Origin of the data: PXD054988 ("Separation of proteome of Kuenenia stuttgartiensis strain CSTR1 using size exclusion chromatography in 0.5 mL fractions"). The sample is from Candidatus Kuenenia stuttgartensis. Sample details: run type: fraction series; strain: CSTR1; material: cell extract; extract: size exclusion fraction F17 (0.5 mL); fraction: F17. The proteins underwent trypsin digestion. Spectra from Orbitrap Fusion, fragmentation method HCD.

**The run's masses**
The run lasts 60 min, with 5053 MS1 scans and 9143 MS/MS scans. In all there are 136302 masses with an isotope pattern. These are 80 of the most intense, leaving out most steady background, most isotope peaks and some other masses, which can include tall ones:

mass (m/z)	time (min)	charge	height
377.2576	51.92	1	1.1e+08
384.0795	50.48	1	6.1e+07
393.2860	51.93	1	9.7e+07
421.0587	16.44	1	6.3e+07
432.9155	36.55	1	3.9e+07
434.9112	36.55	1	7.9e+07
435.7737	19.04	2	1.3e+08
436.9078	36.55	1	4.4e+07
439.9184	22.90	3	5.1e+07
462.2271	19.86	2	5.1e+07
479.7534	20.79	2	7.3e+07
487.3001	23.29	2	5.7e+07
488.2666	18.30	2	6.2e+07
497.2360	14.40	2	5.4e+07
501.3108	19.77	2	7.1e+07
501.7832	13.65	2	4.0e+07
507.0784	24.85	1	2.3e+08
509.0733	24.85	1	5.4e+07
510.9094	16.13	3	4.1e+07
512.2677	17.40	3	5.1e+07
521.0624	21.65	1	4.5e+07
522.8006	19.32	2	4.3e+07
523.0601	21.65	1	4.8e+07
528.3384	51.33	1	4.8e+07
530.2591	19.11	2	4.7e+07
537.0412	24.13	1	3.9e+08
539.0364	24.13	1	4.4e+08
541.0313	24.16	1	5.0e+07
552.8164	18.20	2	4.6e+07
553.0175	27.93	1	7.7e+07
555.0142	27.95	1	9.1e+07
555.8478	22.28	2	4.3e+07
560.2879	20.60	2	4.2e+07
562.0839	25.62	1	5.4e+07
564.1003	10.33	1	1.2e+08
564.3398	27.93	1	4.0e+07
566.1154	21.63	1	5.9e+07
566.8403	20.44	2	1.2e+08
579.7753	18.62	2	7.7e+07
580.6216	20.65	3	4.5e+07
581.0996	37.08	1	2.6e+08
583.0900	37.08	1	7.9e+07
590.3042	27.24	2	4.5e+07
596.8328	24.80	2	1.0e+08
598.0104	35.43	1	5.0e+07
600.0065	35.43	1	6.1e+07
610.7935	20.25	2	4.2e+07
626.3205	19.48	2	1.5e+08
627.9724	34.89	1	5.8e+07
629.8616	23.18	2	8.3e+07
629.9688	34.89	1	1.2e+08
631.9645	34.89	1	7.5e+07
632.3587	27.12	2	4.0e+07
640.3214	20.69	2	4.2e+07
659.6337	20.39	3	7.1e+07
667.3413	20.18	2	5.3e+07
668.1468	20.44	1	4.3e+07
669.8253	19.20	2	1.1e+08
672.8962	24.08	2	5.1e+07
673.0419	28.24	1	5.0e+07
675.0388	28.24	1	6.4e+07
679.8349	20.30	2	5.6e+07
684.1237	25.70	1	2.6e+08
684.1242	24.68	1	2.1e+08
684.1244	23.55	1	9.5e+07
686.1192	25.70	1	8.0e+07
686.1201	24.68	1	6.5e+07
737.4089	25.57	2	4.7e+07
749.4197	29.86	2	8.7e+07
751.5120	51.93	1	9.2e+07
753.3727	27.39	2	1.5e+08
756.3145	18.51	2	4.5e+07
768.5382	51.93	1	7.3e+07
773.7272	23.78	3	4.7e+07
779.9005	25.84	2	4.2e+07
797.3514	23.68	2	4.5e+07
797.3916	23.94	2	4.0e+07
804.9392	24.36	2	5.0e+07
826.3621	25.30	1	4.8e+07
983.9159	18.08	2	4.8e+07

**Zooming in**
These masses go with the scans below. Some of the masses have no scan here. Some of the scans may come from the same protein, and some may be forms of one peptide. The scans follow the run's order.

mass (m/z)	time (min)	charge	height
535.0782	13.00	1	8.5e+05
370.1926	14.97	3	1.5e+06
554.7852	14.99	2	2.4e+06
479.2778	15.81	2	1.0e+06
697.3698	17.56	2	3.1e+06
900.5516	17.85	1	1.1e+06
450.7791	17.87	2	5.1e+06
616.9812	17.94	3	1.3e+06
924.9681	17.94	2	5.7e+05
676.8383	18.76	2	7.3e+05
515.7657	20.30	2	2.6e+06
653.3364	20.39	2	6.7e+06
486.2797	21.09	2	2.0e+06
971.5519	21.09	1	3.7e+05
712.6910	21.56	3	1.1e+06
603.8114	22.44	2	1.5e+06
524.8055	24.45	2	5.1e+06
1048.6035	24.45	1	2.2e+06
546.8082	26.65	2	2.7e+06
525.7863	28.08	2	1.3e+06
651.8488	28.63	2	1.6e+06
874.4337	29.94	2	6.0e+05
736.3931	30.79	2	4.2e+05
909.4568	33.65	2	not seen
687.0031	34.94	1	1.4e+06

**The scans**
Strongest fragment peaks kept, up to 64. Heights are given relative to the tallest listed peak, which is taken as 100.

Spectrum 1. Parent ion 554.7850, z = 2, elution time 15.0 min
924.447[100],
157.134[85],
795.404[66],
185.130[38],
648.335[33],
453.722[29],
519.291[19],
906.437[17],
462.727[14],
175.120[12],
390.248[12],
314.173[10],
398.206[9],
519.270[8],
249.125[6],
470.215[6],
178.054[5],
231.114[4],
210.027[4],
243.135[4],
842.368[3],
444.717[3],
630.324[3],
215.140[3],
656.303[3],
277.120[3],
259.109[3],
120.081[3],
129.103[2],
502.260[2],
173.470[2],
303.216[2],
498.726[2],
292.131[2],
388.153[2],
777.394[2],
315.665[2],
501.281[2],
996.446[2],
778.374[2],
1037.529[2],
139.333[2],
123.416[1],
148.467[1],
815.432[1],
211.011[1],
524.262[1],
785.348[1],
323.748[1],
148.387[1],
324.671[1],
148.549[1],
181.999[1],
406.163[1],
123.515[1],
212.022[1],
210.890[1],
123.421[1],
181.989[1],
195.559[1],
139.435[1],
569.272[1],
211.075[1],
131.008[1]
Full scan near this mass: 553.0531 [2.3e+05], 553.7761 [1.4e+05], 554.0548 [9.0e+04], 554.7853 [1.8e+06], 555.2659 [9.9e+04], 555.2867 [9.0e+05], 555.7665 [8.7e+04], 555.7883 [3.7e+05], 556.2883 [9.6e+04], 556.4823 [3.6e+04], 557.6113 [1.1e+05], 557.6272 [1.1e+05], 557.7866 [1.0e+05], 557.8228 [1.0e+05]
Ions assigned: 175.12 is y1+, 303.22 is y2+, 390.25 is y3+, 519.29 is y4+, 648.34 is y5+, 324.67 is y5++, 795.40 is y6+, 398.21 is y6++, 924.45 is y7+, 462.73 is y7++, 1037.53 is y8+, 519.27 is y8++, 185.13 is b2+, 314.17 is b3+, 501.28 is y4-H2O+, 502.26 is y4-NH3+, 630.32 is y5-H2O+, 315.67 is y5-H2O++, 777.39 is y6-H2O+, 778.37 is y6-NH3+, 906.44 is y7-H2O+, 453.72 is y7-H2O++, 157.13 is a2+, 215.14 is int. IE-CO, 243.14 is int. IE, 249.13 is int. EF-CO, 259.11 is int. EF-H2O, 277.12 is int. EF, 388.15 is int. EFE-H2O, 406.16 is int. EFE, 120.08 is imm(F)
Top candidate: AIEFEESKR, confident
Source protein: 3-hydroxyacyl-[acyl-carrier-protein] dehydratase (fabZ, Q1Q2X5, Kuenenia stuttgartiensis)

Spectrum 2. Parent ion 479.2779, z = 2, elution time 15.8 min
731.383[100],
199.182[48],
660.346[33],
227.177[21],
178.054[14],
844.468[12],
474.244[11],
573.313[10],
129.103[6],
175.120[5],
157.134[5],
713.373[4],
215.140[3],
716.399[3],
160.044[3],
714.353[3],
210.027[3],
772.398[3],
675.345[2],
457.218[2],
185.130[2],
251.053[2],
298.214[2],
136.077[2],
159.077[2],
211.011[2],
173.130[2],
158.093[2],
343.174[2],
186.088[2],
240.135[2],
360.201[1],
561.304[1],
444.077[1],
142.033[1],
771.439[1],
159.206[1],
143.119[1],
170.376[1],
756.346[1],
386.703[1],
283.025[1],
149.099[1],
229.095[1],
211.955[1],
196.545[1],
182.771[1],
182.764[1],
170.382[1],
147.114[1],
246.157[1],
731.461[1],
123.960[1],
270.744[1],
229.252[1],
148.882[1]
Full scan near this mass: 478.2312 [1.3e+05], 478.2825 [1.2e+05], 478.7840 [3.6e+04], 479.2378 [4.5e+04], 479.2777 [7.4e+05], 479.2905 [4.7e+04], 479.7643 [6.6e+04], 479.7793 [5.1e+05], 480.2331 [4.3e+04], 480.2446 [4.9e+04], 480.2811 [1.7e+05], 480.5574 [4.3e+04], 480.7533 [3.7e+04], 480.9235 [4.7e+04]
Ions assigned: 175.12 is y1+, 246.16 is y2+, 360.20 is y3+, 474.24 is y4+, 573.31 is y5+, 660.35 is y6+, 731.38 is y7+, 844.47 is y8+, 227.18 is b2+, 298.21 is b3+, 158.09 is y1-NH3+, 343.17 is y3-NH3+, 457.22 is y4-NH3+, 713.37 is y7-H2O+, 714.35 is y7-NH3+, 199.18 is a2+, 157.13 is int. LA-CO, 159.08 is int. AS, 185.13 is int. LA, 186.09 is int. NA, 229.10 is int. NN
Top candidate: LLASVNNAR, confident
Source protein: 3-hydroxyacyl-[acyl-carrier-protein] dehydratase (fabZ, Q1Q2X5, Kuenenia stuttgartiensis)

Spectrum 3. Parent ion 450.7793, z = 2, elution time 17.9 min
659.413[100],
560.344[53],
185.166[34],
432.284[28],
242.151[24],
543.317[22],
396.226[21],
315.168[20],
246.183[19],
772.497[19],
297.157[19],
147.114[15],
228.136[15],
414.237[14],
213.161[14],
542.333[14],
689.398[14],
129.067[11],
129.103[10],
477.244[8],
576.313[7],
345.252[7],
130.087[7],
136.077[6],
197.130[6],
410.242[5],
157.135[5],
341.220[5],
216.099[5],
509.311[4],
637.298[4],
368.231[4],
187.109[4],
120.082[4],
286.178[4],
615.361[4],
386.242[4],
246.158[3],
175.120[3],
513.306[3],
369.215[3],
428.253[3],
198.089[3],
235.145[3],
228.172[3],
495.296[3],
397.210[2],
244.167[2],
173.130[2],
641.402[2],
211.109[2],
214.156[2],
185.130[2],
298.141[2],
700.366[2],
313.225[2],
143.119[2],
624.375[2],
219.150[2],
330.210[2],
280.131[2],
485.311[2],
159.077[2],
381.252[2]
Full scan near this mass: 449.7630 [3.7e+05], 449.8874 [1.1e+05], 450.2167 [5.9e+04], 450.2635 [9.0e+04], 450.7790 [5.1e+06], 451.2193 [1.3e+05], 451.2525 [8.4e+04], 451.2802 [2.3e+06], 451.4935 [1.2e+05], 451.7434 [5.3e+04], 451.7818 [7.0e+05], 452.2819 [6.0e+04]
Ions assigned: 147.11 is y1+, 246.18 is y2+, 345.25 is y3+, 432.28 is y4+, 560.34 is y5+, 659.41 is y6+, 330.21 is y6++, 772.50 is y7+, 129.07 is b2+, 242.15 is b3+, 341.22 is b4+, 129.10 is y1-H2O+, 130.09 is y1-NH3+, 228.17 is y2-H2O+, 542.33 is y5-H2O+, 543.32 is y5-NH3+, 641.40 is y6-H2O+, 214.16 is a3+, 313.23 is a4+, 157.14 is int. AI-CO, 185.13 is int. AI, 185.17 is int. IV-CO, 187.11 is int. SV, 198.09 is int. QS-H2O, 213.16 is int. IV, 216.10 is int. QS, 228.14 is int. VQ, 286.18 is int. SVV, 297.16 is int. VQS-H2O, 315.17 is int. VQS, 414.24 is int. VQSV, 428.25 is int. IVQS
Top candidate: GAIVQSVVK, confident
Source protein: 3-hydroxyacyl-[acyl-carrier-protein] dehydratase (fabZ, Q1Q2X5, Kuenenia stuttgartiensis)

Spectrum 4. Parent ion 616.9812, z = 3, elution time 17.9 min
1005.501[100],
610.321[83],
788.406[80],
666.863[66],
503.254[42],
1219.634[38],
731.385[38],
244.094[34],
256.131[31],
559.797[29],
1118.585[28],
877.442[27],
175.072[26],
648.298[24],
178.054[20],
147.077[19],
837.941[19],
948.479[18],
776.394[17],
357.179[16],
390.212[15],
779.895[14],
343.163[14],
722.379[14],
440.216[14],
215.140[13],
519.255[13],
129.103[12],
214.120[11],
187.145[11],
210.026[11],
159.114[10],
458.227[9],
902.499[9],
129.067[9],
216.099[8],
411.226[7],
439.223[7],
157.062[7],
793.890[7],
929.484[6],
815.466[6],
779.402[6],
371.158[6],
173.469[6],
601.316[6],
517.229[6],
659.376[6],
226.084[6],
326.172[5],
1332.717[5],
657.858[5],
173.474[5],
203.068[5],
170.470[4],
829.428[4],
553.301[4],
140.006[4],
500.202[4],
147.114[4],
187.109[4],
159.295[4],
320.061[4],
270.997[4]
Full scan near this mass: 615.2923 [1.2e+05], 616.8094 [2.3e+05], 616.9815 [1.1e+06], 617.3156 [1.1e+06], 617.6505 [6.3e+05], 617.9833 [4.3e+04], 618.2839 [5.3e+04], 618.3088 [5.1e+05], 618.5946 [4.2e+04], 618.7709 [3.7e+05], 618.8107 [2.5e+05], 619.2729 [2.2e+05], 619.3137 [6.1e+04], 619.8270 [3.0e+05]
Ions assigned: 390.21 is y4+, 519.26 is y5+, 648.30 is y6+, 776.39 is y7+, 877.44 is y8+, 439.22 is y8++, 948.48 is y9+, 1005.50 is y10+, 503.25 is y10++, 1118.59 is y11+, 559.80 is y11++, 1219.63 is y12+, 610.32 is y12++, 1332.72 is y13+, 666.86 is y13++, 731.39 is y14++, 788.41 is y15++, 837.94 is y16++, 175.07 is b2+, 517.23 is b5+, 601.32 is y12-H2O++, 657.86 is y13-H2O++, 722.38 is y14-H2O++, 779.40 is y15-H2O++, 779.90 is y15-NH3++, 829.43 is y16-NH3++, 157.06 is b2-H2O+, 256.13 is b3-H2O+, 371.16 is b4-NH3+, 500.20 is b5-NH3+, 147.08 is a2+, 129.07 is int. GA, 159.11 is int. SV-CO, 187.11 is int. SV, 187.15 is int. IT-CO, 214.12 is int. VN, 215.14 is int. IT, 216.10 is int. GGT, 226.08 is int. NE-H2O, 244.09 is int. NE, 343.16 is int. VNE, 357.18 is int. NEI, 458.23 is int. NEIT
Top candidate: SSVNEITIGATKEEGGTR, confident
Source protein: Corrinoid/iron-sulfur protein small subunit (acsD, Q1PYX6, Kuenenia stuttgartiensis)

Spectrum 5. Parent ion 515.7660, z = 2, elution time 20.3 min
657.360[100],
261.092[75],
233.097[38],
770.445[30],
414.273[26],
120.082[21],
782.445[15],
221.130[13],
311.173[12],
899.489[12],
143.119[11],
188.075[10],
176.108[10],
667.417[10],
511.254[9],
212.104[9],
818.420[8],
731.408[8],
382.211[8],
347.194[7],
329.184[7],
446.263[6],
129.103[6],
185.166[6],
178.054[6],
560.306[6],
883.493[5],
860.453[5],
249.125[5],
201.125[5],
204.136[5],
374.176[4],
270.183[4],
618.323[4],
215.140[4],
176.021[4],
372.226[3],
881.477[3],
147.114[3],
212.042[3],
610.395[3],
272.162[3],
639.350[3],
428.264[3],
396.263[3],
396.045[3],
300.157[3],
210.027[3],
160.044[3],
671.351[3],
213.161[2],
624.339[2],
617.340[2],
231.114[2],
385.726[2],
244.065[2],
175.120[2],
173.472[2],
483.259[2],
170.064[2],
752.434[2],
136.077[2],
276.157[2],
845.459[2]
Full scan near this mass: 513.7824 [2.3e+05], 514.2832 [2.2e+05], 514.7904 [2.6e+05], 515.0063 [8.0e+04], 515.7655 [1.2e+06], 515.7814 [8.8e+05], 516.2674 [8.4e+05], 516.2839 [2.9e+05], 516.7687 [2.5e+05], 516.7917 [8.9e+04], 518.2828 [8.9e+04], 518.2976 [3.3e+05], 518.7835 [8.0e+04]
Ions assigned: 147.11 is y1+, 276.16 is y2+, 347.19 is y3+, 446.26 is y4+, 560.31 is y5+, 657.36 is y6+, 329.18 is y6++, 770.45 is y7+, 385.73 is y7++, 899.49 is y8+, 261.09 is b2+, 374.18 is b3+, 129.10 is y1-H2O+, 639.35 is y6-H2O+, 752.43 is y7-H2O+, 881.48 is y8-H2O+, 233.10 is a2+, 212.10 is int. PN, 300.16 is int. VAE, 311.17 is int. PNV, 382.21 is int. PNVA, 511.25 is int. PNVAE
Top candidate: MEIPNVAEK, confident
Source protein: Corrinoid/iron-sulfur protein small subunit (acsD, Q1PYX6, Kuenenia stuttgartiensis)

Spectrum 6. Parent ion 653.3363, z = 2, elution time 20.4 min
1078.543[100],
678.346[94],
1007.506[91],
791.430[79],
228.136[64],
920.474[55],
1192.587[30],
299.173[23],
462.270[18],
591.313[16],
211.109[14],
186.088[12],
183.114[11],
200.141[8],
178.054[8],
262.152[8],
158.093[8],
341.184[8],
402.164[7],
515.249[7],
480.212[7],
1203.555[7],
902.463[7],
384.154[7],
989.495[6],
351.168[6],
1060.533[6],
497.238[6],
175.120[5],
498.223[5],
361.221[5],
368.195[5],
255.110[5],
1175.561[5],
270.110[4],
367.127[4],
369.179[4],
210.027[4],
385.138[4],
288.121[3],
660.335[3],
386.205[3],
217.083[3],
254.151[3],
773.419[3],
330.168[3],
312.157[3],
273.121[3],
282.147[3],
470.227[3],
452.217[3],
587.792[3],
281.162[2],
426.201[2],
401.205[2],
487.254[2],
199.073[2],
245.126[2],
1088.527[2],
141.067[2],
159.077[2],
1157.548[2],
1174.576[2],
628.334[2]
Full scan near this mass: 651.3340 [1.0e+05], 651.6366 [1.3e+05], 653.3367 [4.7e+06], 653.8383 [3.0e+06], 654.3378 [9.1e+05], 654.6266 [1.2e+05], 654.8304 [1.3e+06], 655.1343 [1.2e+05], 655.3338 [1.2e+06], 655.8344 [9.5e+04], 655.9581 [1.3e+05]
Ions assigned: 175.12 is y1+, 262.15 is y2+, 361.22 is y3+, 462.27 is y4+, 591.31 is y5+, 678.35 is y6+, 791.43 is y7+, 920.47 is y8+, 1007.51 is y9+, 1078.54 is y10+, 1192.59 is y11+, 228.14 is b2+, 299.17 is b3+, 386.21 is b4+, 515.25 is b5+, 628.33 is b6+, 158.09 is y1-NH3+, 245.13 is y2-NH3+, 660.34 is y6-H2O+, 773.42 is y7-H2O+, 902.46 is y8-H2O+, 989.50 is y9-H2O+, 1060.53 is y10-H2O+, 1174.58 is y11-H2O+, 1175.56 is y11-NH3+, 587.79 is y11-H2O++, 211.11 is b2-NH3+, 281.16 is b3-H2O+, 282.15 is b3-NH3+, 368.20 is b4-H2O+, 369.18 is b4-NH3+, 497.24 is b5-H2O+, 498.22 is b5-NH3+, 200.14 is a2+, 487.25 is a5+, 141.07 is int. AS-H2O, 159.08 is int. AS, 186.09 is int. NA, 199.07 is int. SE-H2O, 217.08 is int. SE, 255.11 is int. NAS-H2O, 270.11 is int. ASE-H2O, 273.12 is int. NAS, 288.12 is int. ASE, 312.16 is int. SEI-H2O, 330.17 is int. SEI, 401.21 is int. ASEI, 402.16 is int. NASE
Top candidate: INASEISETVSR, confident
Source protein: Putative L(+)-tartrate dehydratase subunit alpha (KsCSTR_15140, A0A2C9CD54, Kuenenia stuttgartiensis)

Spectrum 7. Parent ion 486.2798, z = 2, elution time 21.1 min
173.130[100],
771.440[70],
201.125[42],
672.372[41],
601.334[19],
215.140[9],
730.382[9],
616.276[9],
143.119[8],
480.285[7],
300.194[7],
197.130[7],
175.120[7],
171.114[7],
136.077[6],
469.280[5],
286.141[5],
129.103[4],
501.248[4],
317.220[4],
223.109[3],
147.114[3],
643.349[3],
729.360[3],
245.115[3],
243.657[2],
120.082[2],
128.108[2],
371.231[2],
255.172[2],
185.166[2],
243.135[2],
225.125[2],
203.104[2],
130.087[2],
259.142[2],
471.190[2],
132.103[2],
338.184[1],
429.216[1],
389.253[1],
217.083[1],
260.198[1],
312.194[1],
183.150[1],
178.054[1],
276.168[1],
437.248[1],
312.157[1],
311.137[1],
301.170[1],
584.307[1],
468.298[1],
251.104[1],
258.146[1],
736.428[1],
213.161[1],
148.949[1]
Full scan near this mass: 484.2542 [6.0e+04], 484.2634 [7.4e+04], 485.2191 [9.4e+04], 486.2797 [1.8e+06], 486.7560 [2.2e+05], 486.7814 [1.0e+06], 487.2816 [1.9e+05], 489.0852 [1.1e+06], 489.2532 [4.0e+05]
Ions assigned: 175.12 is y1+, 276.17 is y2+, 389.25 is y3+, 243.66 is y4++, 601.33 is y5+, 301.17 is y5++, 672.37 is y6+, 771.44 is y7+, 201.13 is b2+, 300.19 is b3+, 371.23 is b4+, 259.14 is y2-NH3+, 468.30 is y4-H2O+, 469.28 is y4-NH3+, 584.31 is y5-NH3+, 173.13 is a2+, 143.12 is int. VA-CO, 171.11 is int. VA, 185.17 is int. IV-CO, 197.13 is int. LT-H2O, 213.16 is int. IV, 215.14 is int. LT, 286.14 is int. VAD, 312.19 is int. PLT
Top candidate: SIVADPLTR, confident
Source protein: Putative L(+)-tartrate dehydratase subunit alpha (KsCSTR_15140, A0A2C9CD54, Kuenenia stuttgartiensis)

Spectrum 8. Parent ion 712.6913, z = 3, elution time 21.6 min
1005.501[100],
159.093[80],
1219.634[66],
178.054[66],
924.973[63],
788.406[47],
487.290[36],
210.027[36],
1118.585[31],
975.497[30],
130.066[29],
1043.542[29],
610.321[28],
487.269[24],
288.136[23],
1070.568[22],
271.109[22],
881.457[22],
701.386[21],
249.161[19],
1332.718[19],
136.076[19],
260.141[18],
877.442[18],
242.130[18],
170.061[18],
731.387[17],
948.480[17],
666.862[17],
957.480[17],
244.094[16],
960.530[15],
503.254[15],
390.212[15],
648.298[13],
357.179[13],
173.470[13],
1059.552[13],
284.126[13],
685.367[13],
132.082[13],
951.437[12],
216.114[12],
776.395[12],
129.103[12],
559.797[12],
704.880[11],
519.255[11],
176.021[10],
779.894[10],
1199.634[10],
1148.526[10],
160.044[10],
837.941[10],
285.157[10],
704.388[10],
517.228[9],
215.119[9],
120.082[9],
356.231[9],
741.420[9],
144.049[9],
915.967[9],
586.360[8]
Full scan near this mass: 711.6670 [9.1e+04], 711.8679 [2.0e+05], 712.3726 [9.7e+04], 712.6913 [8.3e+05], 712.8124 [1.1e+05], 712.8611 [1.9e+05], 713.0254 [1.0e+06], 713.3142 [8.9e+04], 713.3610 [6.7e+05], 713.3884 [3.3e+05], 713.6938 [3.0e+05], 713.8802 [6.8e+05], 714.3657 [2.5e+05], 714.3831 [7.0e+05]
Relative to scan 4, this peptide measures about 287.13 Da heavier. Recurring here: scan 4's y11++, y12+, y12++, y13+, y13++, y14++, y15++ and y16++.
Ions assigned: 390.21 is y4+, 519.26 is y5+, 648.30 is y6+, 776.40 is y7+, 877.44 is y8+, 948.48 is y9+, 1005.50 is y10+, 503.25 is y10++, 1118.59 is y11+, 559.80 is y11++, 1219.63 is y12+, 610.32 is y12++, 1332.72 is y13+, 666.86 is y13++, 731.39 is y14++, 788.41 is y15++, 837.94 is y16++, 881.46 is y17++, 924.97 is y18++, 975.50 is y19++, 288.14 is b2+, 779.89 is y15-NH3++, 915.97 is y18-H2O++, 260.14 is a2+, 244.09 is int. NE, 357.18 is int. NEI, 159.09 is imm(W)
Top candidate: WTSSVNEITIGATKEEGGTR, confident
Source protein: Corrinoid/iron-sulfur protein small subunit (acsD, Q1PYX6, Kuenenia stuttgartiensis)

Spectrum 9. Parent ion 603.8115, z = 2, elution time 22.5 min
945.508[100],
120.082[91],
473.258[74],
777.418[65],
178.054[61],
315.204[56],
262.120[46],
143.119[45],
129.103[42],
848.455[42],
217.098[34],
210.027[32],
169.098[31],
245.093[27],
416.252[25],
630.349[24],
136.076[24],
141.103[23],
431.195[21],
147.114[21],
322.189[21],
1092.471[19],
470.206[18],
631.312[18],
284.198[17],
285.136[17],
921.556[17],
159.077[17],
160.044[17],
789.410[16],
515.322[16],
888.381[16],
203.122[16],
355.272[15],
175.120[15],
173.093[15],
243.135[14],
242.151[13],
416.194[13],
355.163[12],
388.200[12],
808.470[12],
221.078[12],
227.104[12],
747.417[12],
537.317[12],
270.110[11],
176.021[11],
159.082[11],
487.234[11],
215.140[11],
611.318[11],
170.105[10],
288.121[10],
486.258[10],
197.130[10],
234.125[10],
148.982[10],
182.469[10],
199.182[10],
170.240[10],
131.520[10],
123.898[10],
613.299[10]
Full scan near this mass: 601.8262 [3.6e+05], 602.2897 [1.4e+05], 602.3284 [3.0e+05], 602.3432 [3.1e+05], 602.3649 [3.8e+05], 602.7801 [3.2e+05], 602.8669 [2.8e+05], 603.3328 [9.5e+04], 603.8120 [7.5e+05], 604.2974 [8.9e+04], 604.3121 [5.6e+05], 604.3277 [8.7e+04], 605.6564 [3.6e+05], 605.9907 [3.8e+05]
Ions assigned: no ion series assigned
Top candidate: no confident match

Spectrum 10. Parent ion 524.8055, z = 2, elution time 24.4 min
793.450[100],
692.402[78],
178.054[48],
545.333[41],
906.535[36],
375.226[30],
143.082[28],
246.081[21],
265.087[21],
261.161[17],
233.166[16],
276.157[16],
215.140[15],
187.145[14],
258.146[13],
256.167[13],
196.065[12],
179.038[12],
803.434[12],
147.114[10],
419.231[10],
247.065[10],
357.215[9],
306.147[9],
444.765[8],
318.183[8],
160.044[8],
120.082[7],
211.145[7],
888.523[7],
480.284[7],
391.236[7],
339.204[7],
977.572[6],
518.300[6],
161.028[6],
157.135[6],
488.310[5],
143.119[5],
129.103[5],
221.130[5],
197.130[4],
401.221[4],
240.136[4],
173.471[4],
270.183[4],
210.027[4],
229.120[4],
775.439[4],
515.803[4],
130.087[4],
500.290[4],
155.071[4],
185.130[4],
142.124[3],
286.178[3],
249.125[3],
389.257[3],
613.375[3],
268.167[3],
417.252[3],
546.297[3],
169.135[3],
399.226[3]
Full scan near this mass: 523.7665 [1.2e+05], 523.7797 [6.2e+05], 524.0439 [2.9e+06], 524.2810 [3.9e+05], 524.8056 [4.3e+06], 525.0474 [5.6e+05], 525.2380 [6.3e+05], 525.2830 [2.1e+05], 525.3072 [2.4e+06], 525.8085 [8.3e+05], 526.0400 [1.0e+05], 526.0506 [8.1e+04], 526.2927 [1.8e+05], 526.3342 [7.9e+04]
Ions assigned: 147.11 is y1+, 276.16 is y2+, 375.23 is y3+, 488.31 is y4+, 545.33 is y5+, 692.40 is y6+, 793.45 is y7+, 906.54 is y8+, 977.57 is y9+, 143.08 is b2+, 256.17 is b3+, 357.22 is b4+, 129.10 is y1-H2O+, 130.09 is y1-NH3+, 258.15 is y2-H2O+, 775.44 is y7-H2O+, 888.52 is y8-H2O+, 444.77 is y8-H2O++, 480.28 is y9-H2O++, 339.20 is b4-H2O+, 515.80 is precursor-H2O++, 157.14 is int. AL-CO, 185.13 is int. AL, 187.15 is int. LT-CO, 197.13 is int. LT-H2O, 215.14 is int. LT, 221.13 is int. TF-CO, 229.12 is int. VE, 249.13 is int. TF, 268.17 is int. ALT-H2O, 270.18 is int. GIV, 286.18 is int. ALT, 306.15 is int. TFG, 318.18 is int. FGI, 399.23 is int. GIVE, 417.25 is int. FGIV, 419.23 is int. LTFG, 120.08 is imm(F)
Top candidate: AALTFGIVEK, confident
Source protein: 3-hydroxyacyl-[acyl-carrier-protein] dehydratase (fabZ, Q1Q2X5, Kuenenia stuttgartiensis)

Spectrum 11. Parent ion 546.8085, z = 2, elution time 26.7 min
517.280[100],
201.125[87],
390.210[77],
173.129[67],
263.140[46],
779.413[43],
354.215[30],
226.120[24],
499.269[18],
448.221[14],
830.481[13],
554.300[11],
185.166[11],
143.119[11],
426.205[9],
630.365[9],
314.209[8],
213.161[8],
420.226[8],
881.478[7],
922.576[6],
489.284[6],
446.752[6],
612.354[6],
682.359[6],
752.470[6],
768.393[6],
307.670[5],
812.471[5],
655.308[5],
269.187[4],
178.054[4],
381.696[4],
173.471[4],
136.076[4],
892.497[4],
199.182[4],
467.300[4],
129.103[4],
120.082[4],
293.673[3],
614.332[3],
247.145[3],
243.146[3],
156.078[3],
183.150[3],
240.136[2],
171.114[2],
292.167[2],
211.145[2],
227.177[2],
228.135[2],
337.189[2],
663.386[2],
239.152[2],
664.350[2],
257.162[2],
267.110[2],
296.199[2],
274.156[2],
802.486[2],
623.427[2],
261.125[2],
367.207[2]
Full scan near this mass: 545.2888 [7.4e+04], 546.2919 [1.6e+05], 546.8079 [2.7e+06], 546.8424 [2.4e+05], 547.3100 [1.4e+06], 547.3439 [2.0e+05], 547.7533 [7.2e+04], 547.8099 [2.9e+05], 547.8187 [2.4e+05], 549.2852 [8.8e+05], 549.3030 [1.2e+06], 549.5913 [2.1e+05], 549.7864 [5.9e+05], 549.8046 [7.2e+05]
Ions assigned: 263.14 is y2+, 426.21 is y3+, 554.30 is y4+, 682.36 is y5+, 779.41 is y6+, 390.21 is y6++, 892.50 is y7+, 446.75 is y7++, 201.13 is b2+, 314.21 is b3+, 830.48 is b7+, 381.70 is y6-NH3++, 296.20 is b3-H2O+, 812.47 is b7-H2O+, 173.13 is a2+, 802.49 is a7+, 183.15 is int. LP-CO, 199.18 is int. LL-CO, 211.15 is int. LP, 226.12 is int. PQ, 227.18 is int. LL, 257.16 is int. QK, 261.13 is int. YP, 292.17 is int. KY, 354.22 is int. PQK, 420.23 is int. QKY, 467.30 is int. LPQK, 517.28 is int. PQKY, 614.33 is int. PQKYP, 120.08 is imm(F), 136.08 is imm(Y)
Top candidate: SLLPQKYPF, confident
Source protein: 3-hydroxyacyl-[acyl-carrier-protein] dehydratase (fabZ, Q1Q2X5, Kuenenia stuttgartiensis)

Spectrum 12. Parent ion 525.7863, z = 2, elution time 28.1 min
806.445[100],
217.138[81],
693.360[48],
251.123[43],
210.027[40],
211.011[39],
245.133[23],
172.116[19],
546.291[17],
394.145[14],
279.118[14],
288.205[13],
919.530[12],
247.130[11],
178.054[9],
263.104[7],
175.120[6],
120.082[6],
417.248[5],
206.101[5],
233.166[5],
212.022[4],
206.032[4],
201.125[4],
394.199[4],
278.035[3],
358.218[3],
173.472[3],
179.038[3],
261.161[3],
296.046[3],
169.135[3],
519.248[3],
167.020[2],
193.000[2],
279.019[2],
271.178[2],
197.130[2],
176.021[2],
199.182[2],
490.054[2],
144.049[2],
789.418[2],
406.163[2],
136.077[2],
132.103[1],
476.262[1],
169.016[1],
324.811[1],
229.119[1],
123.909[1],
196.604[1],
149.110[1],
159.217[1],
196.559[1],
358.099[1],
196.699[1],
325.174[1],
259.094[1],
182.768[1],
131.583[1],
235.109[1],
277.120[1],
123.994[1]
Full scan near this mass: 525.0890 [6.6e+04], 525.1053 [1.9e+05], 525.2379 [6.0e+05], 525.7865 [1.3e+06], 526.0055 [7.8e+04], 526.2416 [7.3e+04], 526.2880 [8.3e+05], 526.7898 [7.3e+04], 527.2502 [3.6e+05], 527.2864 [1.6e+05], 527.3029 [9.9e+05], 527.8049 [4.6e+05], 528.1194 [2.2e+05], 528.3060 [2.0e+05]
Ions assigned: 175.12 is y1+, 288.21 is y2+, 417.25 is y3+, 546.29 is y4+, 693.36 is y5+, 806.45 is y6+, 919.53 is y7+, 245.13 is b2+, 358.22 is b3+, 271.18 is y2-NH3+, 789.42 is y6-NH3+, 217.14 is a2+, 233.17 is int. LF-CO, 259.09 is int. EE, 261.16 is int. LF, 277.12 is int. FE, 406.16 is int. FEE, 519.25 is int. LFEE, 120.08 is imm(F)
Top candidate: MILFEEIR, confident
Source protein: 3-hydroxyacyl-[acyl-carrier-protein] dehydratase (fabZ, Q1Q2X5, Kuenenia stuttgartiensis)

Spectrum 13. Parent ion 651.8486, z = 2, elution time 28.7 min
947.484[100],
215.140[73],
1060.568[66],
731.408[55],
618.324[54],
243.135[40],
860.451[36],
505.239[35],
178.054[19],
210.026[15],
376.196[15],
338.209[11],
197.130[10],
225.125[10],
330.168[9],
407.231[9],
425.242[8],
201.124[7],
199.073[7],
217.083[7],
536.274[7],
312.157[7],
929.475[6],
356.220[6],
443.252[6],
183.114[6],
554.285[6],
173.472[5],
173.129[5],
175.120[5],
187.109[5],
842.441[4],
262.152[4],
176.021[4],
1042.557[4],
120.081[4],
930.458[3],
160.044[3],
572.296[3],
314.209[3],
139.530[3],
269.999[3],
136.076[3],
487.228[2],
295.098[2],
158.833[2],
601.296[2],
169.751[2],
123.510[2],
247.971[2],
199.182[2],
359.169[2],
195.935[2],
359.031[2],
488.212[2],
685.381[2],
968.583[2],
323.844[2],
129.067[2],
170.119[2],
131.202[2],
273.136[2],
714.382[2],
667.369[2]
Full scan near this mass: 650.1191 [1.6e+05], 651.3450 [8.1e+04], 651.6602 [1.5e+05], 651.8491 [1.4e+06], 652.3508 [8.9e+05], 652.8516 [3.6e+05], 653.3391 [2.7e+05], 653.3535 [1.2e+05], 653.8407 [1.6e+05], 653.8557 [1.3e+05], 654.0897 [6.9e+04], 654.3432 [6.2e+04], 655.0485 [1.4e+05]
Ions assigned: 175.12 is y1+, 262.15 is y2+, 376.20 is y3+, 505.24 is y4+, 618.32 is y5+, 731.41 is y6+, 860.45 is y7+, 947.48 is y8+, 1060.57 is y9+, 243.14 is b2+, 356.22 is b3+, 443.25 is b4+, 572.30 is b5+, 685.38 is b6+, 359.17 is y3-NH3+, 487.23 is y4-H2O+, 488.21 is y4-NH3+, 601.30 is y5-NH3+, 714.38 is y6-NH3+, 842.44 is y7-H2O+, 929.48 is y8-H2O+, 930.46 is y8-NH3+, 1042.56 is y9-H2O+, 225.13 is b2-H2O+, 338.21 is b3-H2O+, 425.24 is b4-H2O+, 554.29 is b5-H2O+, 667.37 is b6-H2O+, 215.14 is a2+, 173.13 is int. LS-CO, 183.11 is int. LS-H2O, 199.07 is int. SE-H2O, 201.12 is int. LS, 217.08 is int. SE, 312.16 is int. LSE-H2O, 314.21 is int. ILS, 330.17 is int. LSE
Top candidate: EILSELLENSR, confident
Source protein: Putative L(+)-tartrate dehydratase subunit alpha (KsCSTR_15140, A0A2C9CD54, Kuenenia stuttgartiensis)

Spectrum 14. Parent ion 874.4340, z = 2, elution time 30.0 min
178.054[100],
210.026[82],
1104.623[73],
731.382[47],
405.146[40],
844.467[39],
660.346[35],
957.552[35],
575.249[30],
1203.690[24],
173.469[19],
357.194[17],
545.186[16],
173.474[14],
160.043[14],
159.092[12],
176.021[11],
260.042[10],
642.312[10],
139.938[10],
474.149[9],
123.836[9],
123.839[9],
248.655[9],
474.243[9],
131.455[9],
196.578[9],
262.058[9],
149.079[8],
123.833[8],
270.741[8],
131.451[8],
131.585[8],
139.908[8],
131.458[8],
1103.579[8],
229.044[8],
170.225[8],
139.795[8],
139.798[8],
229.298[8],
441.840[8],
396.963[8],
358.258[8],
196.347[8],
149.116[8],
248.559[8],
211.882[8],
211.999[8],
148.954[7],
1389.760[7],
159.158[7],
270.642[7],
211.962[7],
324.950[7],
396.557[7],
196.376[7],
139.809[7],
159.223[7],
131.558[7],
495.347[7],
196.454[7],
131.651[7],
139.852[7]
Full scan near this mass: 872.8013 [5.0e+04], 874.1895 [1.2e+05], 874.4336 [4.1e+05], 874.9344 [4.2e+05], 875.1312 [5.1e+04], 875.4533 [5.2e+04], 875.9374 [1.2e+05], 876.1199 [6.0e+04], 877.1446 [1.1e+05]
Against scan 2, the neutral mass is about 790.31 Da heavier. Recurring here: that scan's y4+, y6+, y7+ and y8+.
Ions assigned: 474.24 is y4+, 660.35 is y6+, 731.38 is y7+, 844.47 is y8+, 957.55 is y9+, 1104.62 is y10+, 1203.69 is y11+, 1389.76 is y13+, 474.15 is b4+, 545.19 is b5+
Top candidate: NDEDAVFLLASVNNAR, confident
Source protein: 3-hydroxyacyl-[acyl-carrier-protein] dehydratase (fabZ, Q1Q2X5, Kuenenia stuttgartiensis)

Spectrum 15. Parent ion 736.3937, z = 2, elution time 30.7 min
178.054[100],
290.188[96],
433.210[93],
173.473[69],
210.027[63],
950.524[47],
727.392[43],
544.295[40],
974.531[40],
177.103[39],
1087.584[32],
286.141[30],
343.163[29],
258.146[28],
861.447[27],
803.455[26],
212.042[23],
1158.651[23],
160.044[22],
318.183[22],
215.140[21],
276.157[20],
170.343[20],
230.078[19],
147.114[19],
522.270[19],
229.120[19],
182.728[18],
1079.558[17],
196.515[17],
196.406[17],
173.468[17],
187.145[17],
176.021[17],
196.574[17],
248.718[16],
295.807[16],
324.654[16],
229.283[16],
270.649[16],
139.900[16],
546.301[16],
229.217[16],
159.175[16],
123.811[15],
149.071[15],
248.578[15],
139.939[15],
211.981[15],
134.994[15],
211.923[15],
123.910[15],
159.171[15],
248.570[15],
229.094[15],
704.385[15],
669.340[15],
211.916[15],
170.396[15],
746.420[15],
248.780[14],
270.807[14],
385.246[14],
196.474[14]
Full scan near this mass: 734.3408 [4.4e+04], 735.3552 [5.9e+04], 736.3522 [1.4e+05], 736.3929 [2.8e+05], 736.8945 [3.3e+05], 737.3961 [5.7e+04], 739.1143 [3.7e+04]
Ions assigned: 147.11 is y1+, 276.16 is y2+, 704.39 is y6+, 803.46 is y7+, 950.52 is y8+, 1087.58 is y9+, 544.30 is y9++, 286.14 is b3+, 522.27 is b5+, 669.34 is b6+, 1079.56 is b10-H2O+, 258.15 is a3+, 727.39 is precursor-H2O++
Top candidate: EGVVHFVVETVEK, confident
Source protein: Putative L(+)-tartrate dehydratase subunit alpha (KsCSTR_15140, A0A2C9CD54, Kuenenia stuttgartiensis)

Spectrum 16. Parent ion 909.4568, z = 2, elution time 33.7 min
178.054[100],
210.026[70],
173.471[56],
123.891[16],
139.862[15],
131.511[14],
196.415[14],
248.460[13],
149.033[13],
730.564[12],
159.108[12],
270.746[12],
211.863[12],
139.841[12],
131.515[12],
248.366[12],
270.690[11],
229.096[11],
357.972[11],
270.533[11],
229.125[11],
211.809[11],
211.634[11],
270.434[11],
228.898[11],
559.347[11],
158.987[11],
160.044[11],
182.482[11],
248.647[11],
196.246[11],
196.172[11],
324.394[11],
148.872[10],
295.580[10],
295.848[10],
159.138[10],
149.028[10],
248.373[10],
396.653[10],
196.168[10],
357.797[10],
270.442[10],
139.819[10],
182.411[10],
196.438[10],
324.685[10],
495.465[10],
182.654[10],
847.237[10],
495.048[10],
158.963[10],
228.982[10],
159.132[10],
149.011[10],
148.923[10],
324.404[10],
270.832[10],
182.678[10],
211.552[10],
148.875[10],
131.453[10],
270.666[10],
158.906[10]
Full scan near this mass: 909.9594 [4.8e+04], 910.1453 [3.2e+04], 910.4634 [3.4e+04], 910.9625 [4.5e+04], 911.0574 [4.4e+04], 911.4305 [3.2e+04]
Ions assigned: no ion series assigned
Top candidate: no reliable match

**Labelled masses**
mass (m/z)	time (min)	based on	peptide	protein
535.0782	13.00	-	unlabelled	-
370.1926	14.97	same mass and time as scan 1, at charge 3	AIEFEESKR	fabZ
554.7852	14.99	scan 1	AIEFEESKR	fabZ
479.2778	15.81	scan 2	LLASVNNAR	fabZ
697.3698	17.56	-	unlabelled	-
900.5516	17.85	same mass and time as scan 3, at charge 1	GAIVQSVVK	fabZ
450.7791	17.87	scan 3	GAIVQSVVK	fabZ
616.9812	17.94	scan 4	SSVNEITIGATKEEGGTR	acsD
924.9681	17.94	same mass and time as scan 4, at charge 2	SSVNEITIGATKEEGGTR	acsD
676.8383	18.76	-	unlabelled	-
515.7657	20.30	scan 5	MEIPNVAEK	acsD
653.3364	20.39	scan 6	INASEISETVSR	Putative L(+)-tartrate dehydratase subunit alpha (A0A2C9CD54)
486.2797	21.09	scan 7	SIVADPLTR	Putative L(+)-tartrate dehydratase subunit alpha (A0A2C9CD54)
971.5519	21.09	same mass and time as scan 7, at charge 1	SIVADPLTR	Putative L(+)-tartrate dehydratase subunit alpha (A0A2C9CD54)
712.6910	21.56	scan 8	WTSSVNEITIGATKEEGGTR	acsD
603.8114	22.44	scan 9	unlabelled	-
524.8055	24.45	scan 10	AALTFGIVEK	fabZ
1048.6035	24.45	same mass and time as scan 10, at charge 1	AALTFGIVEK	fabZ
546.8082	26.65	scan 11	SLLPQKYPF	fabZ
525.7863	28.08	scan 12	MILFEEIR	fabZ
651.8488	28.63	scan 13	EILSELLENSR	Putative L(+)-tartrate dehydratase subunit alpha (A0A2C9CD54)
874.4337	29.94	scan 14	NDEDAVFLLASVNNAR	fabZ
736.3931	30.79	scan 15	EGVVHFVVETVEK	Putative L(+)-tartrate dehydratase subunit alpha (A0A2C9CD54)
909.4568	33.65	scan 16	unlabelled	-
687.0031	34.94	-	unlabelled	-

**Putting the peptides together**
- Scans 1, 2, 3, 10, 11, 12 and 14: 7 peptides of 3-hydroxyacyl-[acyl-carrier-protein] dehydratase (fabZ, Q1Q2X5, Kuenenia stuttgartiensis). These scans cover residues 1-17, 23-31, 80-95, 119-127 and 136-145 of its 149 residues.
- Scans 4, 5 and 8: 3 peptides of Corrinoid/iron-sulfur protein small subunit (acsD, Q1PYX6, Kuenenia stuttgartiensis). These scans cover residues 1-29 of its 318 residues.
- Scans 6, 7, 13 and 15: 4 peptides of Putative L(+)-tartrate dehydratase subunit alpha (KsCSTR_15140, A0A2C9CD54, Kuenenia stuttgartiensis). These scans cover residues 7-18, 49-59, 112-120 and 168-180 of its 288 residues.